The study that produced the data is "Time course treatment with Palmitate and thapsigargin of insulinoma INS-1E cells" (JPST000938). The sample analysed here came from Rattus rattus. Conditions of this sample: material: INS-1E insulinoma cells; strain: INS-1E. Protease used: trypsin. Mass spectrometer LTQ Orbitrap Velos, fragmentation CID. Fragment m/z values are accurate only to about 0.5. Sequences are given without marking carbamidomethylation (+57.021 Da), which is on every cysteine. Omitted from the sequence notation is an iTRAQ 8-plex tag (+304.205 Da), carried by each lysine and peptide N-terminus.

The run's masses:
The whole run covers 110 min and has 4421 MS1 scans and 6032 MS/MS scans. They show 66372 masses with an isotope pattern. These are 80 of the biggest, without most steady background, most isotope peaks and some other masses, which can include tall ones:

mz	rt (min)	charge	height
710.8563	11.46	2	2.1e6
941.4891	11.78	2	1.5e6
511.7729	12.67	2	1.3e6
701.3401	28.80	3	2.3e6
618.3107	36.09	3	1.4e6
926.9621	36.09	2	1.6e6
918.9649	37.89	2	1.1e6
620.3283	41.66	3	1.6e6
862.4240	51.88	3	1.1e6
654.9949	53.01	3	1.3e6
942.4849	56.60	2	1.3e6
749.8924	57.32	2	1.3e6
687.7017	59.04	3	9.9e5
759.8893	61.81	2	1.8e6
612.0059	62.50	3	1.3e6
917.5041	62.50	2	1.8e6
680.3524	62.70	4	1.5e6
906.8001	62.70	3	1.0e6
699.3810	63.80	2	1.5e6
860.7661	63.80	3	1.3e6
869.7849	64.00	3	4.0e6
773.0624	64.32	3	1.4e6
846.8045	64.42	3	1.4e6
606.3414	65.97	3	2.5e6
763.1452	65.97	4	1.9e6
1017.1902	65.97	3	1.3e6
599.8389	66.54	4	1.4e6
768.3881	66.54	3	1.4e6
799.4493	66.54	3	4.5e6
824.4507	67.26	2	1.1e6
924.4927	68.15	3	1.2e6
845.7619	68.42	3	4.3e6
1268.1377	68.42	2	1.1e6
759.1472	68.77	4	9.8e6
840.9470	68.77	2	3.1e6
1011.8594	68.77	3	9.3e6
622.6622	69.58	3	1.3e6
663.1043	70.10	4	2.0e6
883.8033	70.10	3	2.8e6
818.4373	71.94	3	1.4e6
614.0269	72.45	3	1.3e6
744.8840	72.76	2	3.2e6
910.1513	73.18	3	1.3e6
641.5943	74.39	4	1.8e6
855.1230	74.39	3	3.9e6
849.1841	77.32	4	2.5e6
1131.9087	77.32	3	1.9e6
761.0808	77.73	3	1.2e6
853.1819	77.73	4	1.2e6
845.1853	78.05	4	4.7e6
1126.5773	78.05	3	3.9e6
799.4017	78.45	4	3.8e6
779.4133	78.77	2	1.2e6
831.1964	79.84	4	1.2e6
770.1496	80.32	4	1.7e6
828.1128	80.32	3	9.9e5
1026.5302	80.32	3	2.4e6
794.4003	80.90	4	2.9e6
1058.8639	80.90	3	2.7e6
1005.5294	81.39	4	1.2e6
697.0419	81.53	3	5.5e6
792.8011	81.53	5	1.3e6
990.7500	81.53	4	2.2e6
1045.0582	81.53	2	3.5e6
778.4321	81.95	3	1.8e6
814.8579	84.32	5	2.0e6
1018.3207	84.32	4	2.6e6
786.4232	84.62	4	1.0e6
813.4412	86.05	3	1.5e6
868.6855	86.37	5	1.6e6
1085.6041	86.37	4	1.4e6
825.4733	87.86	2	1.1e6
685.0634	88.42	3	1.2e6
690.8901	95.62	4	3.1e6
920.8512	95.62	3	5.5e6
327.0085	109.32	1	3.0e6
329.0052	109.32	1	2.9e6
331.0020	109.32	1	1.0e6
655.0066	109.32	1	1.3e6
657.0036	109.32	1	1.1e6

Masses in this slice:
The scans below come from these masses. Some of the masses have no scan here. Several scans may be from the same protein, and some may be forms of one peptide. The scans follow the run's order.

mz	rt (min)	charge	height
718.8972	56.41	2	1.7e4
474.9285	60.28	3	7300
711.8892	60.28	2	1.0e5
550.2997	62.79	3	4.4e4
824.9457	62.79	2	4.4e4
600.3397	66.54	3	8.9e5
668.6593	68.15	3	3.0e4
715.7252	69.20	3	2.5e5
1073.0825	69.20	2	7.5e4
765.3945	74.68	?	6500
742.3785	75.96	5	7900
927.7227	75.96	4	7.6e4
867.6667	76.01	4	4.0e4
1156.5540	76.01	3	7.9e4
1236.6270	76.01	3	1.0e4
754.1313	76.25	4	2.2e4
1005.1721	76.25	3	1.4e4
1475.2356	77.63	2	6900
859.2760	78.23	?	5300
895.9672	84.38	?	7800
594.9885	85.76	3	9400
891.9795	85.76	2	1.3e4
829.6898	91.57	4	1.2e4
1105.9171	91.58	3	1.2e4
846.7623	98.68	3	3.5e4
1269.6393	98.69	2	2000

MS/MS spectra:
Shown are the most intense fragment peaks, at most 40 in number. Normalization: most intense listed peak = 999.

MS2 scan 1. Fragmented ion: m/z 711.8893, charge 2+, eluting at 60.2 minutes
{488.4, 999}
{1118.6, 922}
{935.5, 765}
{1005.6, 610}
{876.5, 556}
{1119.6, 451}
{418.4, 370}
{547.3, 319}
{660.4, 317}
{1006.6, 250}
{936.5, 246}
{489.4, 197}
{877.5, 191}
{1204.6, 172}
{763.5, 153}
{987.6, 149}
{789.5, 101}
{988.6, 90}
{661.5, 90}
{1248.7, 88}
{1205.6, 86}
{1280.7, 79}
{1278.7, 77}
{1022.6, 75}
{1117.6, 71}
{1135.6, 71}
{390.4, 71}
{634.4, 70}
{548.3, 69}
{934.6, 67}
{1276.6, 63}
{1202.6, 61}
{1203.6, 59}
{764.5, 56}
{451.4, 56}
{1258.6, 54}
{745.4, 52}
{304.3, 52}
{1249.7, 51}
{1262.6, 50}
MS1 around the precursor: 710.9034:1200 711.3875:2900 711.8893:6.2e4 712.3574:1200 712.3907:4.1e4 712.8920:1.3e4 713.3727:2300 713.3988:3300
Likeliest peptide: LESEGDSLLR (near certain, 99%)
Protein: Protein transport protein Sec31A (Sec31a, Q9Z2Q1, Rattus norvegicus)
Assignments: y4 = 488.4; y6 +GD = 660.4; y7 +E = 789.5; y8 +S = 876.5; y9 +E = 1005.6; b1 +L = 418.4; b2 +E = 547.3; b3 +S = 634.4; b4 +E = 763.5; b6 +GD = 935.5; b7 +S = 1022.6; b8 +L = 1135.6; b9 +L = 1248.7; y9-18 = 987.6; b4-18 = 745.4; b8-18 = 1117.6; a1 = 390.4; y4 13C = 489.4; b2 13C = 548.3; y6 13C = 661.5; b4 13C = 764.5; y8 13C = 877.5; b6 13C = 936.5; y9 13C = 1006.6; b9 13C = 1249.7

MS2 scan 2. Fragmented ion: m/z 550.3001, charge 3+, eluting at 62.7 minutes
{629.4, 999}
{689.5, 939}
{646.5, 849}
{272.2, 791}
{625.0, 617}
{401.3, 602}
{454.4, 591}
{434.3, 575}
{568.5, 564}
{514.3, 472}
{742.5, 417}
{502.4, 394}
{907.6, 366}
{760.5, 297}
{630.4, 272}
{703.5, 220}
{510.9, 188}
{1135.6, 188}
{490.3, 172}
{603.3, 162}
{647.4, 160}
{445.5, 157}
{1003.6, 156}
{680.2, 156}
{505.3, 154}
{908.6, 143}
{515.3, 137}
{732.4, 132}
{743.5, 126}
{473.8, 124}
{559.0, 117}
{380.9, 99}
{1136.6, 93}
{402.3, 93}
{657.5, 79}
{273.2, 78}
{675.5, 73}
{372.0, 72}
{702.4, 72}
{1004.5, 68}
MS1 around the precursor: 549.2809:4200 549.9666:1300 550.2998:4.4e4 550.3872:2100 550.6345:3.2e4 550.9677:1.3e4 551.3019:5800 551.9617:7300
Likeliest peptide: EVIGGM(+15.99)LDLEPR (near certain, 99%)
Protein: CWF19 like cell cycle control factor 2 (Cwf19l2, A0ABK0M071, Rattus norvegicus)
Assignments: y2 +PR = 272.2; y3 +E = 401.3; y4 +L = 514.3; y5 +D = 629.4; y6 +L = 742.5; y6^2 = 372.0; y8^2 +GM(+15.99) = 473.8; y9 +G = 1003.6; y9^2 = 502.4; y10^2 +I = 559.0; b1 +E = 434.3; b3 +VI = 646.5; b4 +G = 703.5; b5 +G = 760.5; b5^2 = 380.9; b6 +M(+15.99) = 907.6; b6^2 = 454.4; b7^2 +L = 510.9; b8 +D = 1135.6; b8^2 = 568.5; b9^2 +L = 625.0; b10^2 +E = 689.5; a2 = 505.3; a4 = 675.5; y7^2 or b6-18^2 = 445.5; y3 13C = 402.3; y4 13C = 515.3; y5 13C = 630.4; b3 13C = 647.4; y6 13C = 743.5; b6 13C = 908.6; y9 13C = 1004.5; b8 13C = 1136.6

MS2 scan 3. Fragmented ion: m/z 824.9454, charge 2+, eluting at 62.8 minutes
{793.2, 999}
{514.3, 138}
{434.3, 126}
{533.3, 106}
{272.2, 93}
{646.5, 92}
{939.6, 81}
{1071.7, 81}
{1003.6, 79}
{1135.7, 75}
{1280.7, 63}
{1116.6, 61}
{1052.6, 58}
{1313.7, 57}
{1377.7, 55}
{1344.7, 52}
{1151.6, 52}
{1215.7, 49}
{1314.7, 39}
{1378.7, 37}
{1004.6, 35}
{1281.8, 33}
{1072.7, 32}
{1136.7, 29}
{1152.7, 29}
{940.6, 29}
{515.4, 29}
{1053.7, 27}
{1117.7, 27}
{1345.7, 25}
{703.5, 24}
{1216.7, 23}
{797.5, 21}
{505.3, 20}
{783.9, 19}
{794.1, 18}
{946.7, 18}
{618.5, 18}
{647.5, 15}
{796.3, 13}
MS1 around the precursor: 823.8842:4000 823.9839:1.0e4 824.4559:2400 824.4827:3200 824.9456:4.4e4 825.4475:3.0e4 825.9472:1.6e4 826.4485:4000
Same neutral mass as scan 2, at another charge and at about the same time. Recurring here: scan 2's b1, b3, b4, b8, y2, y4 and y9.
Likeliest peptide: EVIGGM(+15.99)LDLEPR (near certain, 99%)
Protein: CWF19 like cell cycle control factor 2 (Cwf19l2, A0ABK0M071, Rattus norvegicus)
Assignments: y2 +PR = 272.2; y4 +LE = 514.3; y9 = 1003.6; y10 +I = 1116.6; y11 +V = 1215.7; b1 +E = 434.3; b2 +V = 533.3; b3 +I = 646.5; b4 +G = 703.5; b8 = 1135.7; b10 +LE = 1377.7; a2 = 505.3; a3 = 618.5; b3 13C = 647.5; y9 13C = 1004.6; b8 13C = 1136.7; y11 13C = 1216.7; b10 13C = 1378.7

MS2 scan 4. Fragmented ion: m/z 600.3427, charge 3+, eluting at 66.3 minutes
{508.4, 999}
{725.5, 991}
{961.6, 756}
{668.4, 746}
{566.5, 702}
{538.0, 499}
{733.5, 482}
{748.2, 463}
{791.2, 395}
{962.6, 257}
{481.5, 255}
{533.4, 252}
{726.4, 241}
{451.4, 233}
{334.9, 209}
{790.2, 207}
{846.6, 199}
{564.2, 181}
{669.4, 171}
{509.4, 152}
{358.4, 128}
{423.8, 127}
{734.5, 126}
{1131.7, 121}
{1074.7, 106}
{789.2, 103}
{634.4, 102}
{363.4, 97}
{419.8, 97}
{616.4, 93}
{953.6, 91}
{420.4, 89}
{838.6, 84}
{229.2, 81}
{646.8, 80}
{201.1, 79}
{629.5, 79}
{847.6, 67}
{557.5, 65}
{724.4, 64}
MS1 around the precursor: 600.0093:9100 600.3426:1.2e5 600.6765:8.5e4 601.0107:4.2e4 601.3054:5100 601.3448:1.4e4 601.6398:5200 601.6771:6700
Likeliest peptide: DITVLDLGCGK (near certain, 99%)
Protein: mRNA cap guanine-N(7) methyltransferase (Rnmt, Q5U2U7, Rattus norvegicus)
Assignments: y1 +K = 451.4; y2 +G = 508.4; y3 +C = 668.4; y3^2 = 334.9; y4 +G = 725.5; y4^2 = 363.4; y5 +L = 838.6; y5^2 = 419.8; y6 +D = 953.6; b2 +DI = 533.4; b3 +T = 634.4; b4 +V = 733.5; b5 +L = 846.6; b5^2 = 423.8; b6 +D = 961.6; b6^2 = 481.5; b7 +L = 1074.7; b7^2 = 538.0; b8 +G = 1131.7; b8^2 = 566.5; b9^2 +C = 646.8; b3-18 = 616.4; b8-18^2 = 557.5; y2 13C = 509.4; y3 13C = 669.4; y4 13C = 726.4; b4 13C = 734.5; b5 13C = 847.6; b6 13C = 962.6

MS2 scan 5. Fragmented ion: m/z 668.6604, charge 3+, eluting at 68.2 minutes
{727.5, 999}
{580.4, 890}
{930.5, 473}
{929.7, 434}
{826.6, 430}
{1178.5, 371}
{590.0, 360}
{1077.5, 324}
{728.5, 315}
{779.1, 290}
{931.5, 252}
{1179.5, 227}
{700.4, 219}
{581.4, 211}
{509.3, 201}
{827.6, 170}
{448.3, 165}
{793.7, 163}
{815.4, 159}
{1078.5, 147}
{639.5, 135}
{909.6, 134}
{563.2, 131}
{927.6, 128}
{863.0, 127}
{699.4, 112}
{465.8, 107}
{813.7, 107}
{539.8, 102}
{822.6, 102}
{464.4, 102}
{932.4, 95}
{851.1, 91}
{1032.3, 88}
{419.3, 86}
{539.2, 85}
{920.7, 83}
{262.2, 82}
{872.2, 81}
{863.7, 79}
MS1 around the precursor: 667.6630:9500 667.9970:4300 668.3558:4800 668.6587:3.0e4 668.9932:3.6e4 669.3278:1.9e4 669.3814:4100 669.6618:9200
Likeliest peptide: no reliable match

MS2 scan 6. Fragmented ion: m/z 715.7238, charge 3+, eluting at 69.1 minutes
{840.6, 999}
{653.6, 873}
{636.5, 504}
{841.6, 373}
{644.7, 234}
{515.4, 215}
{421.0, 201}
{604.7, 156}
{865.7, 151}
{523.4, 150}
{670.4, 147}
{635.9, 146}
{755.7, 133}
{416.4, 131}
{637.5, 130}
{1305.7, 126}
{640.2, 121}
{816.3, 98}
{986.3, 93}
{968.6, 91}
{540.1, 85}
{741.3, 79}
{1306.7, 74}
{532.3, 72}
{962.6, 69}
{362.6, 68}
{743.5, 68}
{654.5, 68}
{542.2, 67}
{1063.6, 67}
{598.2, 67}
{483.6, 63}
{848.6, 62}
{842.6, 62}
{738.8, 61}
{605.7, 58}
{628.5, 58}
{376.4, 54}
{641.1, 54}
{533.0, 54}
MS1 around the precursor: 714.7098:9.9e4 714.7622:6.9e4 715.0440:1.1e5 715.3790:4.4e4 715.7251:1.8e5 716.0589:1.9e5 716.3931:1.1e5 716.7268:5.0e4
Likeliest peptide: AFLPDNTNQPDIVQLR (near certain, 99%)
Protein: Protein transport protein Sec31A (Sec31a, Q9Z2Q1, Rattus norvegicus)
Assignments: y3 +QLR = 416.4; y4 +V = 515.4; y5 +I = 628.5; y6 +D = 743.5; y7 +P = 840.6; y7^2 = 421.0; y8 +Q = 968.6; y9^2 +N = 542.2; y13^2 = 755.7; b1 +A = 376.4; b2 +F = 523.4; b3 +L = 636.5; b5 +PD = 848.6; b6 +N = 962.6; b7 +T = 1063.6; b9 +NQ = 1305.7; b9^2 = 653.6; b12^2 +PDI = 816.3; b13^2 +V = 865.7; b15^2 +QL = 986.3; y9-18^2 = 533.0; b9-18^2 = 644.7; b3 13C = 637.5; y7 13C = 841.6; b9 13C = 1306.7

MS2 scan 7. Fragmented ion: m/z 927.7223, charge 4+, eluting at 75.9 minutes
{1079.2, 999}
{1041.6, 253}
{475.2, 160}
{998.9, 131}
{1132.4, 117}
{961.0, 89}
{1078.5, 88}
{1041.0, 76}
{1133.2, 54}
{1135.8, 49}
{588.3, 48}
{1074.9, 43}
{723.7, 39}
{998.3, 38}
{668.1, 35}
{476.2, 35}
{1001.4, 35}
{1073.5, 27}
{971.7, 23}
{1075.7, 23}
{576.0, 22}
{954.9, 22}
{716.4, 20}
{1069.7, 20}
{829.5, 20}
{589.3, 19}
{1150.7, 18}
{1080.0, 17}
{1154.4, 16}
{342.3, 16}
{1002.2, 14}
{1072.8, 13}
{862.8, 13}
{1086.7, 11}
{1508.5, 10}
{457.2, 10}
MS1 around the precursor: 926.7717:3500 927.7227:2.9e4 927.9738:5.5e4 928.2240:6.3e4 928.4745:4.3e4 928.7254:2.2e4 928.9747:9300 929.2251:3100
Likeliest peptide: YRELNGLPIM(+15.99)ESNYFDPSKIQLPEDD (very likely, 90%)
Protein: NADH dehydrogenase [ubiquinone] 1 beta subcomplex subunit 11, mitochondrial (Ndufb11, A6JZT7, Rattus norvegicus)
Assignments: y4 = 475.2; y5 +L = 588.3; y6 +Q = 716.4; y7 +I = 829.5; y10^2 +PSK = 723.7; b7 = 1150.7; b7^2 = 576.0; b14^2 = 1001.4; b15^2 +F = 1074.9; b16^2 +D = 1132.4; b20^3 = 998.3; b21^3 +Q = 1041.0; y4 13C = 476.2; y5 13C = 589.3

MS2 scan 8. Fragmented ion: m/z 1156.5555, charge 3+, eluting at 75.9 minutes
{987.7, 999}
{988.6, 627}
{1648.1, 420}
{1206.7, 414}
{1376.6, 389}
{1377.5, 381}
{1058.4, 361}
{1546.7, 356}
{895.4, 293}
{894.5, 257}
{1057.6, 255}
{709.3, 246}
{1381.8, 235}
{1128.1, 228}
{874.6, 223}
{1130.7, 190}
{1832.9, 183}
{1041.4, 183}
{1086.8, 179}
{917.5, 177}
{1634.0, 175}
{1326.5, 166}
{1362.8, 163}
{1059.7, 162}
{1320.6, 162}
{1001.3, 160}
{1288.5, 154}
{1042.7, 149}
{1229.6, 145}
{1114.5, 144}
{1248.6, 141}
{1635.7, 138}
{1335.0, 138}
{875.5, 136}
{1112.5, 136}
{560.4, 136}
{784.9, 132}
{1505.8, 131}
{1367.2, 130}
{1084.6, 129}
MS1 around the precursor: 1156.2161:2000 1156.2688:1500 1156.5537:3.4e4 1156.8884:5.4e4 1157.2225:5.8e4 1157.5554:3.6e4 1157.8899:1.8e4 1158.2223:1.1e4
Likeliest peptide: ALADAQIPYSAVEQACVGYVYGESTCGQR (very likely, 90%)
Protein: Sterol carrier protein 2 (Scp2, A6JYU0, Rattus norvegicus)
Assignments: y8 = 894.5; y9 +Y = 1057.6; y12 +GYV = 1376.6; y14 +CV = 1635.7; y28^2 = 1546.7; b3 +ALA = 560.4; b6 +DAQ = 874.6; b7 +I = 987.7; b8 +P = 1084.6; b13 = 1634.0; b15 +QA = 1832.9; b6 13C = 875.5; b7 13C = 988.6; y12 13C = 1377.5

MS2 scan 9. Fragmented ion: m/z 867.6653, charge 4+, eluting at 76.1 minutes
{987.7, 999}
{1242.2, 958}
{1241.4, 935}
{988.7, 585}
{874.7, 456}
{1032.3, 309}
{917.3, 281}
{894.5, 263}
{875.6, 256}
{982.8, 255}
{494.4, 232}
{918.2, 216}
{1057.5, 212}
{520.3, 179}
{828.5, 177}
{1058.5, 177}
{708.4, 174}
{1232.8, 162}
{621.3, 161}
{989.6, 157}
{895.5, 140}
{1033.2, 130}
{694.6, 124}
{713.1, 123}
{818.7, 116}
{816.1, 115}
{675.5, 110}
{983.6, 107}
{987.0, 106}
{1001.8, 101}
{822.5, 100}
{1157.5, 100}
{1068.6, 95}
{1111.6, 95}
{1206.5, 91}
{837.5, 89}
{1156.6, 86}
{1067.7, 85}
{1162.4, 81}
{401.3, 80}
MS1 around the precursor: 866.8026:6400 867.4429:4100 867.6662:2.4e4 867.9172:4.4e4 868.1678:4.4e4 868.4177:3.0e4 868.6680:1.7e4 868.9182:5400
The same neutral mass as scan 8, at another charge and at about the same time. Shared peaks include scan 8's b6, b7, y8 and y9.
Likeliest peptide: ALADAQIPYSAVEQACVGYVYGESTCGQR (near certain, 99%)
Protein: Sterol carrier protein 2 (Scp2, A6JYU0, Rattus norvegicus)
Assignments: y4 = 520.3; y5 +T = 621.3; y6 +S = 708.4; y7 +E = 837.5; y8 +G = 894.5; y9 +Y = 1057.5; y10 +V = 1156.6; y14^2 = 818.7; y17^2 +EQA = 982.8; y18^2 +V = 1032.3; y22^2 = 1241.4; b4 = 675.5; b6 +AQ = 874.7; b7 +I = 987.7; b15^2 = 917.3; b20^2 = 1206.5; y19^2 or b8-17 = 1067.7; b6 13C = 875.6; y8 13C = 895.5; b7 13C = 988.7; y9 13C = 1058.5

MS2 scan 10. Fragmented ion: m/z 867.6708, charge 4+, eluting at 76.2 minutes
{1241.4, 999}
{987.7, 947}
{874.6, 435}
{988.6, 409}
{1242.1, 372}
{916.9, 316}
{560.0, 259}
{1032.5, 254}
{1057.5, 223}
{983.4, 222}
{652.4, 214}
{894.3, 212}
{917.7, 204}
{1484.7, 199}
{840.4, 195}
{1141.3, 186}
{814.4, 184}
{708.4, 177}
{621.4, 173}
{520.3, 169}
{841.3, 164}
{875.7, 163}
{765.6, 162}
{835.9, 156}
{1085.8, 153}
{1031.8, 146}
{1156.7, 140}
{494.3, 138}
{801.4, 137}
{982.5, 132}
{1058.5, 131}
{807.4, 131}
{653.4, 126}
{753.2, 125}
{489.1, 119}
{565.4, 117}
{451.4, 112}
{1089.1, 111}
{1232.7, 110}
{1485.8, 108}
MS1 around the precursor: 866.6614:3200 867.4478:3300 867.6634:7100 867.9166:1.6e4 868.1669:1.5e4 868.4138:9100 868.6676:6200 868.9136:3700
The same neutral mass as scan 8, in a different charge state and at about the same time. The peaks in common include scan 8's b6, b7, y8 and y9.
Likeliest peptide: ALADAQIPYSAVEQACVGYVYGESTCGQR (very likely, 90%)
Protein: Sterol carrier protein 2 (Scp2, A6JYU0, Rattus norvegicus)
Assignments: y4 = 520.3; y5 +T = 621.4; y6 +S = 708.4; y8 +GE = 894.3; y9 +Y = 1057.5; y17^2 = 982.5; y22^2 = 1241.4; b6 = 874.6; b7 +I = 987.7; b7^2 = 494.3; b12^2 = 753.2; b15^2 +EQA = 916.9; b19^2 = 1156.7; b6 13C = 875.7; b7 13C = 988.6; y9 13C = 1058.5

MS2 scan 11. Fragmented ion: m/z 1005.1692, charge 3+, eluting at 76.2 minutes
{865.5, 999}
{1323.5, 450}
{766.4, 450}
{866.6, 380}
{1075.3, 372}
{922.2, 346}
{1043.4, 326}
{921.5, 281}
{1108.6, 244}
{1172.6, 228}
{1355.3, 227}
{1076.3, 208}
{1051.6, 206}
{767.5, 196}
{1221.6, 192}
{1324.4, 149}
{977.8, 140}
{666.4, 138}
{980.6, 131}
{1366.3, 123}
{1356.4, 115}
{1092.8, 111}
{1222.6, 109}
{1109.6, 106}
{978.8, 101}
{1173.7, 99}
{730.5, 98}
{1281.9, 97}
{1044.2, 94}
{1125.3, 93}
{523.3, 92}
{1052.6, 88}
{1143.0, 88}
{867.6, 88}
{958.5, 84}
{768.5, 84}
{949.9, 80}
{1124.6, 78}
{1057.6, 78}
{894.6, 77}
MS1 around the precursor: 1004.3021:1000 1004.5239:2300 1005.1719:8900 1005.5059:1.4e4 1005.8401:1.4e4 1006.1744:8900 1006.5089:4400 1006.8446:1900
Likeliest peptide: M(+15.99)YDEVVDTSKGIADVPEW(+31.99)FR (very likely, 85%)
Protein: Acetoacetyl-CoA synthetase (Aacs, Q9JMI1, Rattus norvegicus)
Assignments: y5 = 766.4; y6 +V = 865.5; y7 +D = 980.6; y8 +A = 1051.6; y10 +GI = 1221.6; y13^2 +TSK = 921.5; y17^2 = 1143.0; y19^2 +YD = 1281.9; b3 +M(+15.99)YD = 730.5; b5 +EV = 958.5; b6 +V = 1057.6; b7 +D = 1172.6; b14^2 = 1075.3; b15^2 +V = 1124.6; y3-17 = 523.3; y5 13C = 767.5; y6 13C = 866.6; y8 13C = 1052.6; b7 13C = 1173.7; y10 13C = 1222.6

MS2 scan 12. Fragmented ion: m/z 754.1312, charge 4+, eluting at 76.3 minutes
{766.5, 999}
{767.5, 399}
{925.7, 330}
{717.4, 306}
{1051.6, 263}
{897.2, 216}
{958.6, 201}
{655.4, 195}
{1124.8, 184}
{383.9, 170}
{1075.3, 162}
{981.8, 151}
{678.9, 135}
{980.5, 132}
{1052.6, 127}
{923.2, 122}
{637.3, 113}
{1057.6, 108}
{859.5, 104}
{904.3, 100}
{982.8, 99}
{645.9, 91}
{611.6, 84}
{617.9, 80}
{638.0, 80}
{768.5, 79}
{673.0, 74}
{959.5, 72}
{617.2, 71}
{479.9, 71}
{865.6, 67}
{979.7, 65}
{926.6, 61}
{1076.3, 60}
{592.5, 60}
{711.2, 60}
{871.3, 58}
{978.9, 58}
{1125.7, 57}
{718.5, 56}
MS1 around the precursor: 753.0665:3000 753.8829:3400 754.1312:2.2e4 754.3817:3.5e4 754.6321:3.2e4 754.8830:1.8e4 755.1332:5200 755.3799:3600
Same neutral mass as scan 11, in a different charge state and at about the same time. Recurring here: that scan's b5, b6, b14^2, b15^2, y5, y6, y7 and y8.
Likeliest peptide: M(+15.99)YDEVVDTSKGIADVPEW(+31.99)FR (likely, 80%)
Protein: Acetoacetyl-CoA synthetase (Aacs, Q9JMI1, Rattus norvegicus), if the peptide is right
Assignments: y5 = 766.5; y5^2 = 383.9; y6 +V = 865.6; y7 +D = 980.5; y8 +A = 1051.6; y10^2 +GI = 611.6; y12^2 +SK = 871.3; y14^2 +DT = 978.9; b4 = 859.5; b5 +V = 958.6; b6 +V = 1057.6; b10^2 = 897.2; b11^2 +G = 925.7; b14^2 +IAD = 1075.3; b15^2 +V = 1124.8; y5 13C = 767.5; b5 13C = 959.5; y8 13C = 1052.6

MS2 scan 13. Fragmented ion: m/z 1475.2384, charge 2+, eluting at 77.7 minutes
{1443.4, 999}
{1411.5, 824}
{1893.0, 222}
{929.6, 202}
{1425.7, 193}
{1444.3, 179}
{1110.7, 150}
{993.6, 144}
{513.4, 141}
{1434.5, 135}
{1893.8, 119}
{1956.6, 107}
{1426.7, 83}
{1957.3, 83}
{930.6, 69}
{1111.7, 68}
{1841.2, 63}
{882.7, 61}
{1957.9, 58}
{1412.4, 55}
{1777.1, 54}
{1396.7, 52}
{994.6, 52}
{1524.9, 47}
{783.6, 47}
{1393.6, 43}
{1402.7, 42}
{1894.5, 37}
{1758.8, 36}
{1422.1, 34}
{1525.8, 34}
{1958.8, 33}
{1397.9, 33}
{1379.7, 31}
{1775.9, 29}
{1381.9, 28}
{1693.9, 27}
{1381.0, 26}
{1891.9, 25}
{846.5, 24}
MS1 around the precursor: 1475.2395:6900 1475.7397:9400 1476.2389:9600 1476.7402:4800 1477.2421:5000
Likeliest peptide: TTYLVLDEADRM(+15.99)LDM(+15.99)GFEPQIR (very likely, 90%)
Protein: Probable ATP-dependent RNA helicase DDX5 (Ddx5, A0A8I6G4Y3, Rattus norvegicus)
Assignments: y4 = 513.4; y7 +GFE = 846.5; y8 +M(+15.99) = 993.6; y12 = 1524.9; b4 = 783.6; b5 +V = 882.7; b7 +LD = 1110.7; b10 +EAD = 1425.7; b14 = 1957.3; y14-17 = 1693.9; y8 13C = 994.6; b7 13C = 1111.7; b10 13C = 1426.7; y12 13C = 1525.8

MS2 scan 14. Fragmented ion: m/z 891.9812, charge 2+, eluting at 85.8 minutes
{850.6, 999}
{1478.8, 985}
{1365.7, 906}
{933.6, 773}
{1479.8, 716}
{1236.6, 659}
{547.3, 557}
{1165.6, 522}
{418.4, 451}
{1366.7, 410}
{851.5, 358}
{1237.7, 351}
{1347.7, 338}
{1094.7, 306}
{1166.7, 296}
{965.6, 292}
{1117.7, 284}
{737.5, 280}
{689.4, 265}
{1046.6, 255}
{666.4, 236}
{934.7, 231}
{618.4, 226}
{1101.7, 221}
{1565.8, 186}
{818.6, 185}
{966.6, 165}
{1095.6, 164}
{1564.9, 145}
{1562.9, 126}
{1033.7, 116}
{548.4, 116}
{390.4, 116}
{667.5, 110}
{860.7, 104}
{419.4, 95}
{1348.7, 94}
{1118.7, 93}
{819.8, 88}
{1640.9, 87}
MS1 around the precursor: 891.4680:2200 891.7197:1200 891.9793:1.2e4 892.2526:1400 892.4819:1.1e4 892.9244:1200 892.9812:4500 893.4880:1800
Likeliest peptide: LEAAEDIAYQLSR (near certain, 99%)
Protein: Prohibitin 1 (Phb1, P67779, Rattus norvegicus)
Assignments: y5 = 666.4; y6 +A = 737.5; y7 +I = 850.6; y8 +D = 965.6; y9 +E = 1094.7; y10 +A = 1165.6; y11 +A = 1236.6; y12 +E = 1365.7; b1 +L = 418.4; b2 +E = 547.3; b3 +A = 618.4; b4 +A = 689.4; b5 +E = 818.6; b6 +D = 933.6; b7 +I = 1046.6; b8 +A = 1117.7; a1 = 390.4; b1 13C = 419.4; b2 13C = 548.4; y5 13C = 667.5; y7 13C = 851.5; b6 13C = 934.7; y8 13C = 966.6; y9 13C = 1095.6; b8 13C = 1118.7; y10 13C = 1166.7; y11 13C = 1237.7; y12 13C = 1366.7

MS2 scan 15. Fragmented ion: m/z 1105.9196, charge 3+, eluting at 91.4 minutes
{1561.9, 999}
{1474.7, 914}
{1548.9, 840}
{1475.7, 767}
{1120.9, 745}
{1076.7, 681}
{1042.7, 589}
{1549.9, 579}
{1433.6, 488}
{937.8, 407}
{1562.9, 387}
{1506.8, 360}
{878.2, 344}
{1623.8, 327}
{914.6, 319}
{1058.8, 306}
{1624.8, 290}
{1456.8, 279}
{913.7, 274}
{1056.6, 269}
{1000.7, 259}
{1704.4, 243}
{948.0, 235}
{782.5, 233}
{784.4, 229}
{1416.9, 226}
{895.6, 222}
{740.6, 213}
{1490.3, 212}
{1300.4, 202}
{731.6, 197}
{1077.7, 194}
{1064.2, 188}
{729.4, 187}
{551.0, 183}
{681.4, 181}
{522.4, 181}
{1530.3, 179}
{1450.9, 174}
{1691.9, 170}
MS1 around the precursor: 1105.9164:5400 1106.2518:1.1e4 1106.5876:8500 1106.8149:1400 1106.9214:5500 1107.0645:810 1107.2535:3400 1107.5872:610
Likeliest peptide: IIQDYYCTLSPLQVQLYEDFAK (very likely, 90%)
Protein: B-TFIID TATA-box binding protein associated factor 1 (Btaf1, F1LW16, Rattus norvegicus)
Assignments: y2 +AK = 522.4; y4 +DF = 784.4; y5 +E = 913.7; y6 +Y = 1076.7; y9 +VQL = 1416.9; y12^2 +PLQ = 878.2; b5 = 937.8; b6^2 +Y = 551.0; b9 +CTL = 1474.7; b10 +S = 1561.9; b15^2 = 1064.2; b16^2 +L = 1120.9; b21^2 = 1433.6; y5-18 = 895.6; b9-18 = 1456.8; y6 13C = 1077.7; b9 13C = 1475.7; b10 13C = 1562.9

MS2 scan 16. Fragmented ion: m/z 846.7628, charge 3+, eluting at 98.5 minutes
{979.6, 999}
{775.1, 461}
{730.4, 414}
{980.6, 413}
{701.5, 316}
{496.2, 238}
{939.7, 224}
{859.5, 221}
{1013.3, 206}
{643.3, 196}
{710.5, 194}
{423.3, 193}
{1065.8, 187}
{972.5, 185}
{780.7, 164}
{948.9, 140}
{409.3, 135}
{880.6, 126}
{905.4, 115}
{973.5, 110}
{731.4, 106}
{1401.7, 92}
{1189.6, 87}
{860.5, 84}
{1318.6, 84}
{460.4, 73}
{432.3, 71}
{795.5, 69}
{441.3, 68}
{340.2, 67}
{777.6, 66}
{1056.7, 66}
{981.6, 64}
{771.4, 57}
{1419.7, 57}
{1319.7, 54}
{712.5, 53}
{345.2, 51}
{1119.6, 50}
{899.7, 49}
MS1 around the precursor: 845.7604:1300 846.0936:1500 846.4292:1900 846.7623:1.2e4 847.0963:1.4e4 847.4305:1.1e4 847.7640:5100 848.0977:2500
Likeliest peptide: FLEGEVPLETFLESFSSM(+15.99)R (near certain, 99%)
Protein: Vacuolar protein sorting 37C (Yeast) (Predicted) (Vps37c, M0R461, Rattus norvegicus)
Assignments: y3 +SM(+15.99)R = 409.3; y4 +S = 496.2; y5 +F = 643.3; y6 +S = 730.4; y7 +E = 859.5; y8 +L = 972.5; y9 +F = 1119.6; y13^2 = 780.7; b5 = 880.6; b6 +V = 979.6; b8 +PL = 1189.6; b10 +ET = 1419.7; b10^2 = 710.5; b13^2 +FLE = 905.4; b14^2 +S = 948.9; b16^2 +FS = 1065.8; y13-18^2 = 771.4; b10-18 = 1401.7; b10-18^2 = 701.5; b11-18^2 = 775.1; b14-18^2 = 939.7; b15-18^2 = 1013.3; b16-18^2 = 1056.7; y6 13C = 731.4; y7 13C = 860.5; y8 13C = 973.5; b6 13C = 980.6

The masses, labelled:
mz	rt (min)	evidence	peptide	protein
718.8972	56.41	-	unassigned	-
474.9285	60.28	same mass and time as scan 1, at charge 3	LESEGDSLLR	Sec31a
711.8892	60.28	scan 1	LESEGDSLLR	Sec31a
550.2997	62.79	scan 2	EVIGGM(+15.99)LDLEPR	Cwf19l2
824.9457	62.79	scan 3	EVIGGM(+15.99)LDLEPR	Cwf19l2
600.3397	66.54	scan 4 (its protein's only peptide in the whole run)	DITVLDLGCGK	Rnmt (rests on one peptide)
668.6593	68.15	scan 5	unassigned	-
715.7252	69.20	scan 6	AFLPDNTNQPDIVQLR	Sec31a
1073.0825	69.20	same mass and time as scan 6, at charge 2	AFLPDNTNQPDIVQLR	Sec31a
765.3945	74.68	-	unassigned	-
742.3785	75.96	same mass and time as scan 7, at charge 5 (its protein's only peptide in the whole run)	YRELNGLPIM(+15.99)ESNYFDPSKIQLPEDD	Ndufb11 (rests on one peptide)
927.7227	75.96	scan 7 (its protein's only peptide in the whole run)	YRELNGLPIM(+15.99)ESNYFDPSKIQLPEDD	Ndufb11 (rests on one peptide)
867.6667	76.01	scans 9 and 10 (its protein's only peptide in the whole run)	ALADAQIPYSAVEQACVGYVYGESTCGQR	Scp2 (rests on one peptide)
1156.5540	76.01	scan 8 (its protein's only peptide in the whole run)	ALADAQIPYSAVEQACVGYVYGESTCGQR	Scp2 (rests on one peptide)
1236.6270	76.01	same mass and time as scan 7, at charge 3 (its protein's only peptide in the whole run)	YRELNGLPIM(+15.99)ESNYFDPSKIQLPEDD	Ndufb11 (rests on one peptide)
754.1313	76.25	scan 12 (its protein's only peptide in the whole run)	M(+15.99)YDEVVDTSKGIADVPEW(+31.99)FR (uncertain)	Aacs, if the peptide is right (rests on one peptide)
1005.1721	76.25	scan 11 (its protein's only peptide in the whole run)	M(+15.99)YDEVVDTSKGIADVPEW(+31.99)FR	Aacs (rests on one peptide)
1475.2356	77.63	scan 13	TTYLVLDEADRM(+15.99)LDM(+15.99)GFEPQIR	Ddx5
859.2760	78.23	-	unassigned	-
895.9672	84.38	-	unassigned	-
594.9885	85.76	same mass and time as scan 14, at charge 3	LEAAEDIAYQLSR	Phb1
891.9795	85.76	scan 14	LEAAEDIAYQLSR	Phb1
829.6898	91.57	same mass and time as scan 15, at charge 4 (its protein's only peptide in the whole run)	IIQDYYCTLSPLQVQLYEDFAK	Btaf1 (rests on one peptide)
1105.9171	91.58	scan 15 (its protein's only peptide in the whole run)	IIQDYYCTLSPLQVQLYEDFAK	Btaf1 (rests on one peptide)
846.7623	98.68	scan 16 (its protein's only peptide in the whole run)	FLEGEVPLETFLESFSSM(+15.99)R	Vps37c (rests on one peptide)
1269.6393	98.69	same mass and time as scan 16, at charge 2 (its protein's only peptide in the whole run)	FLEGEVPLETFLESFSSM(+15.99)R	Vps37c (rests on one peptide)

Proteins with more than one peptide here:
- Scans 1 and 6: 2 peptides of Protein transport protein Sec31A (Sec31a, Q9Z2Q1, Rattus norvegicus). These scans cover residues 676-685 and 768-783 of its 1249 residues.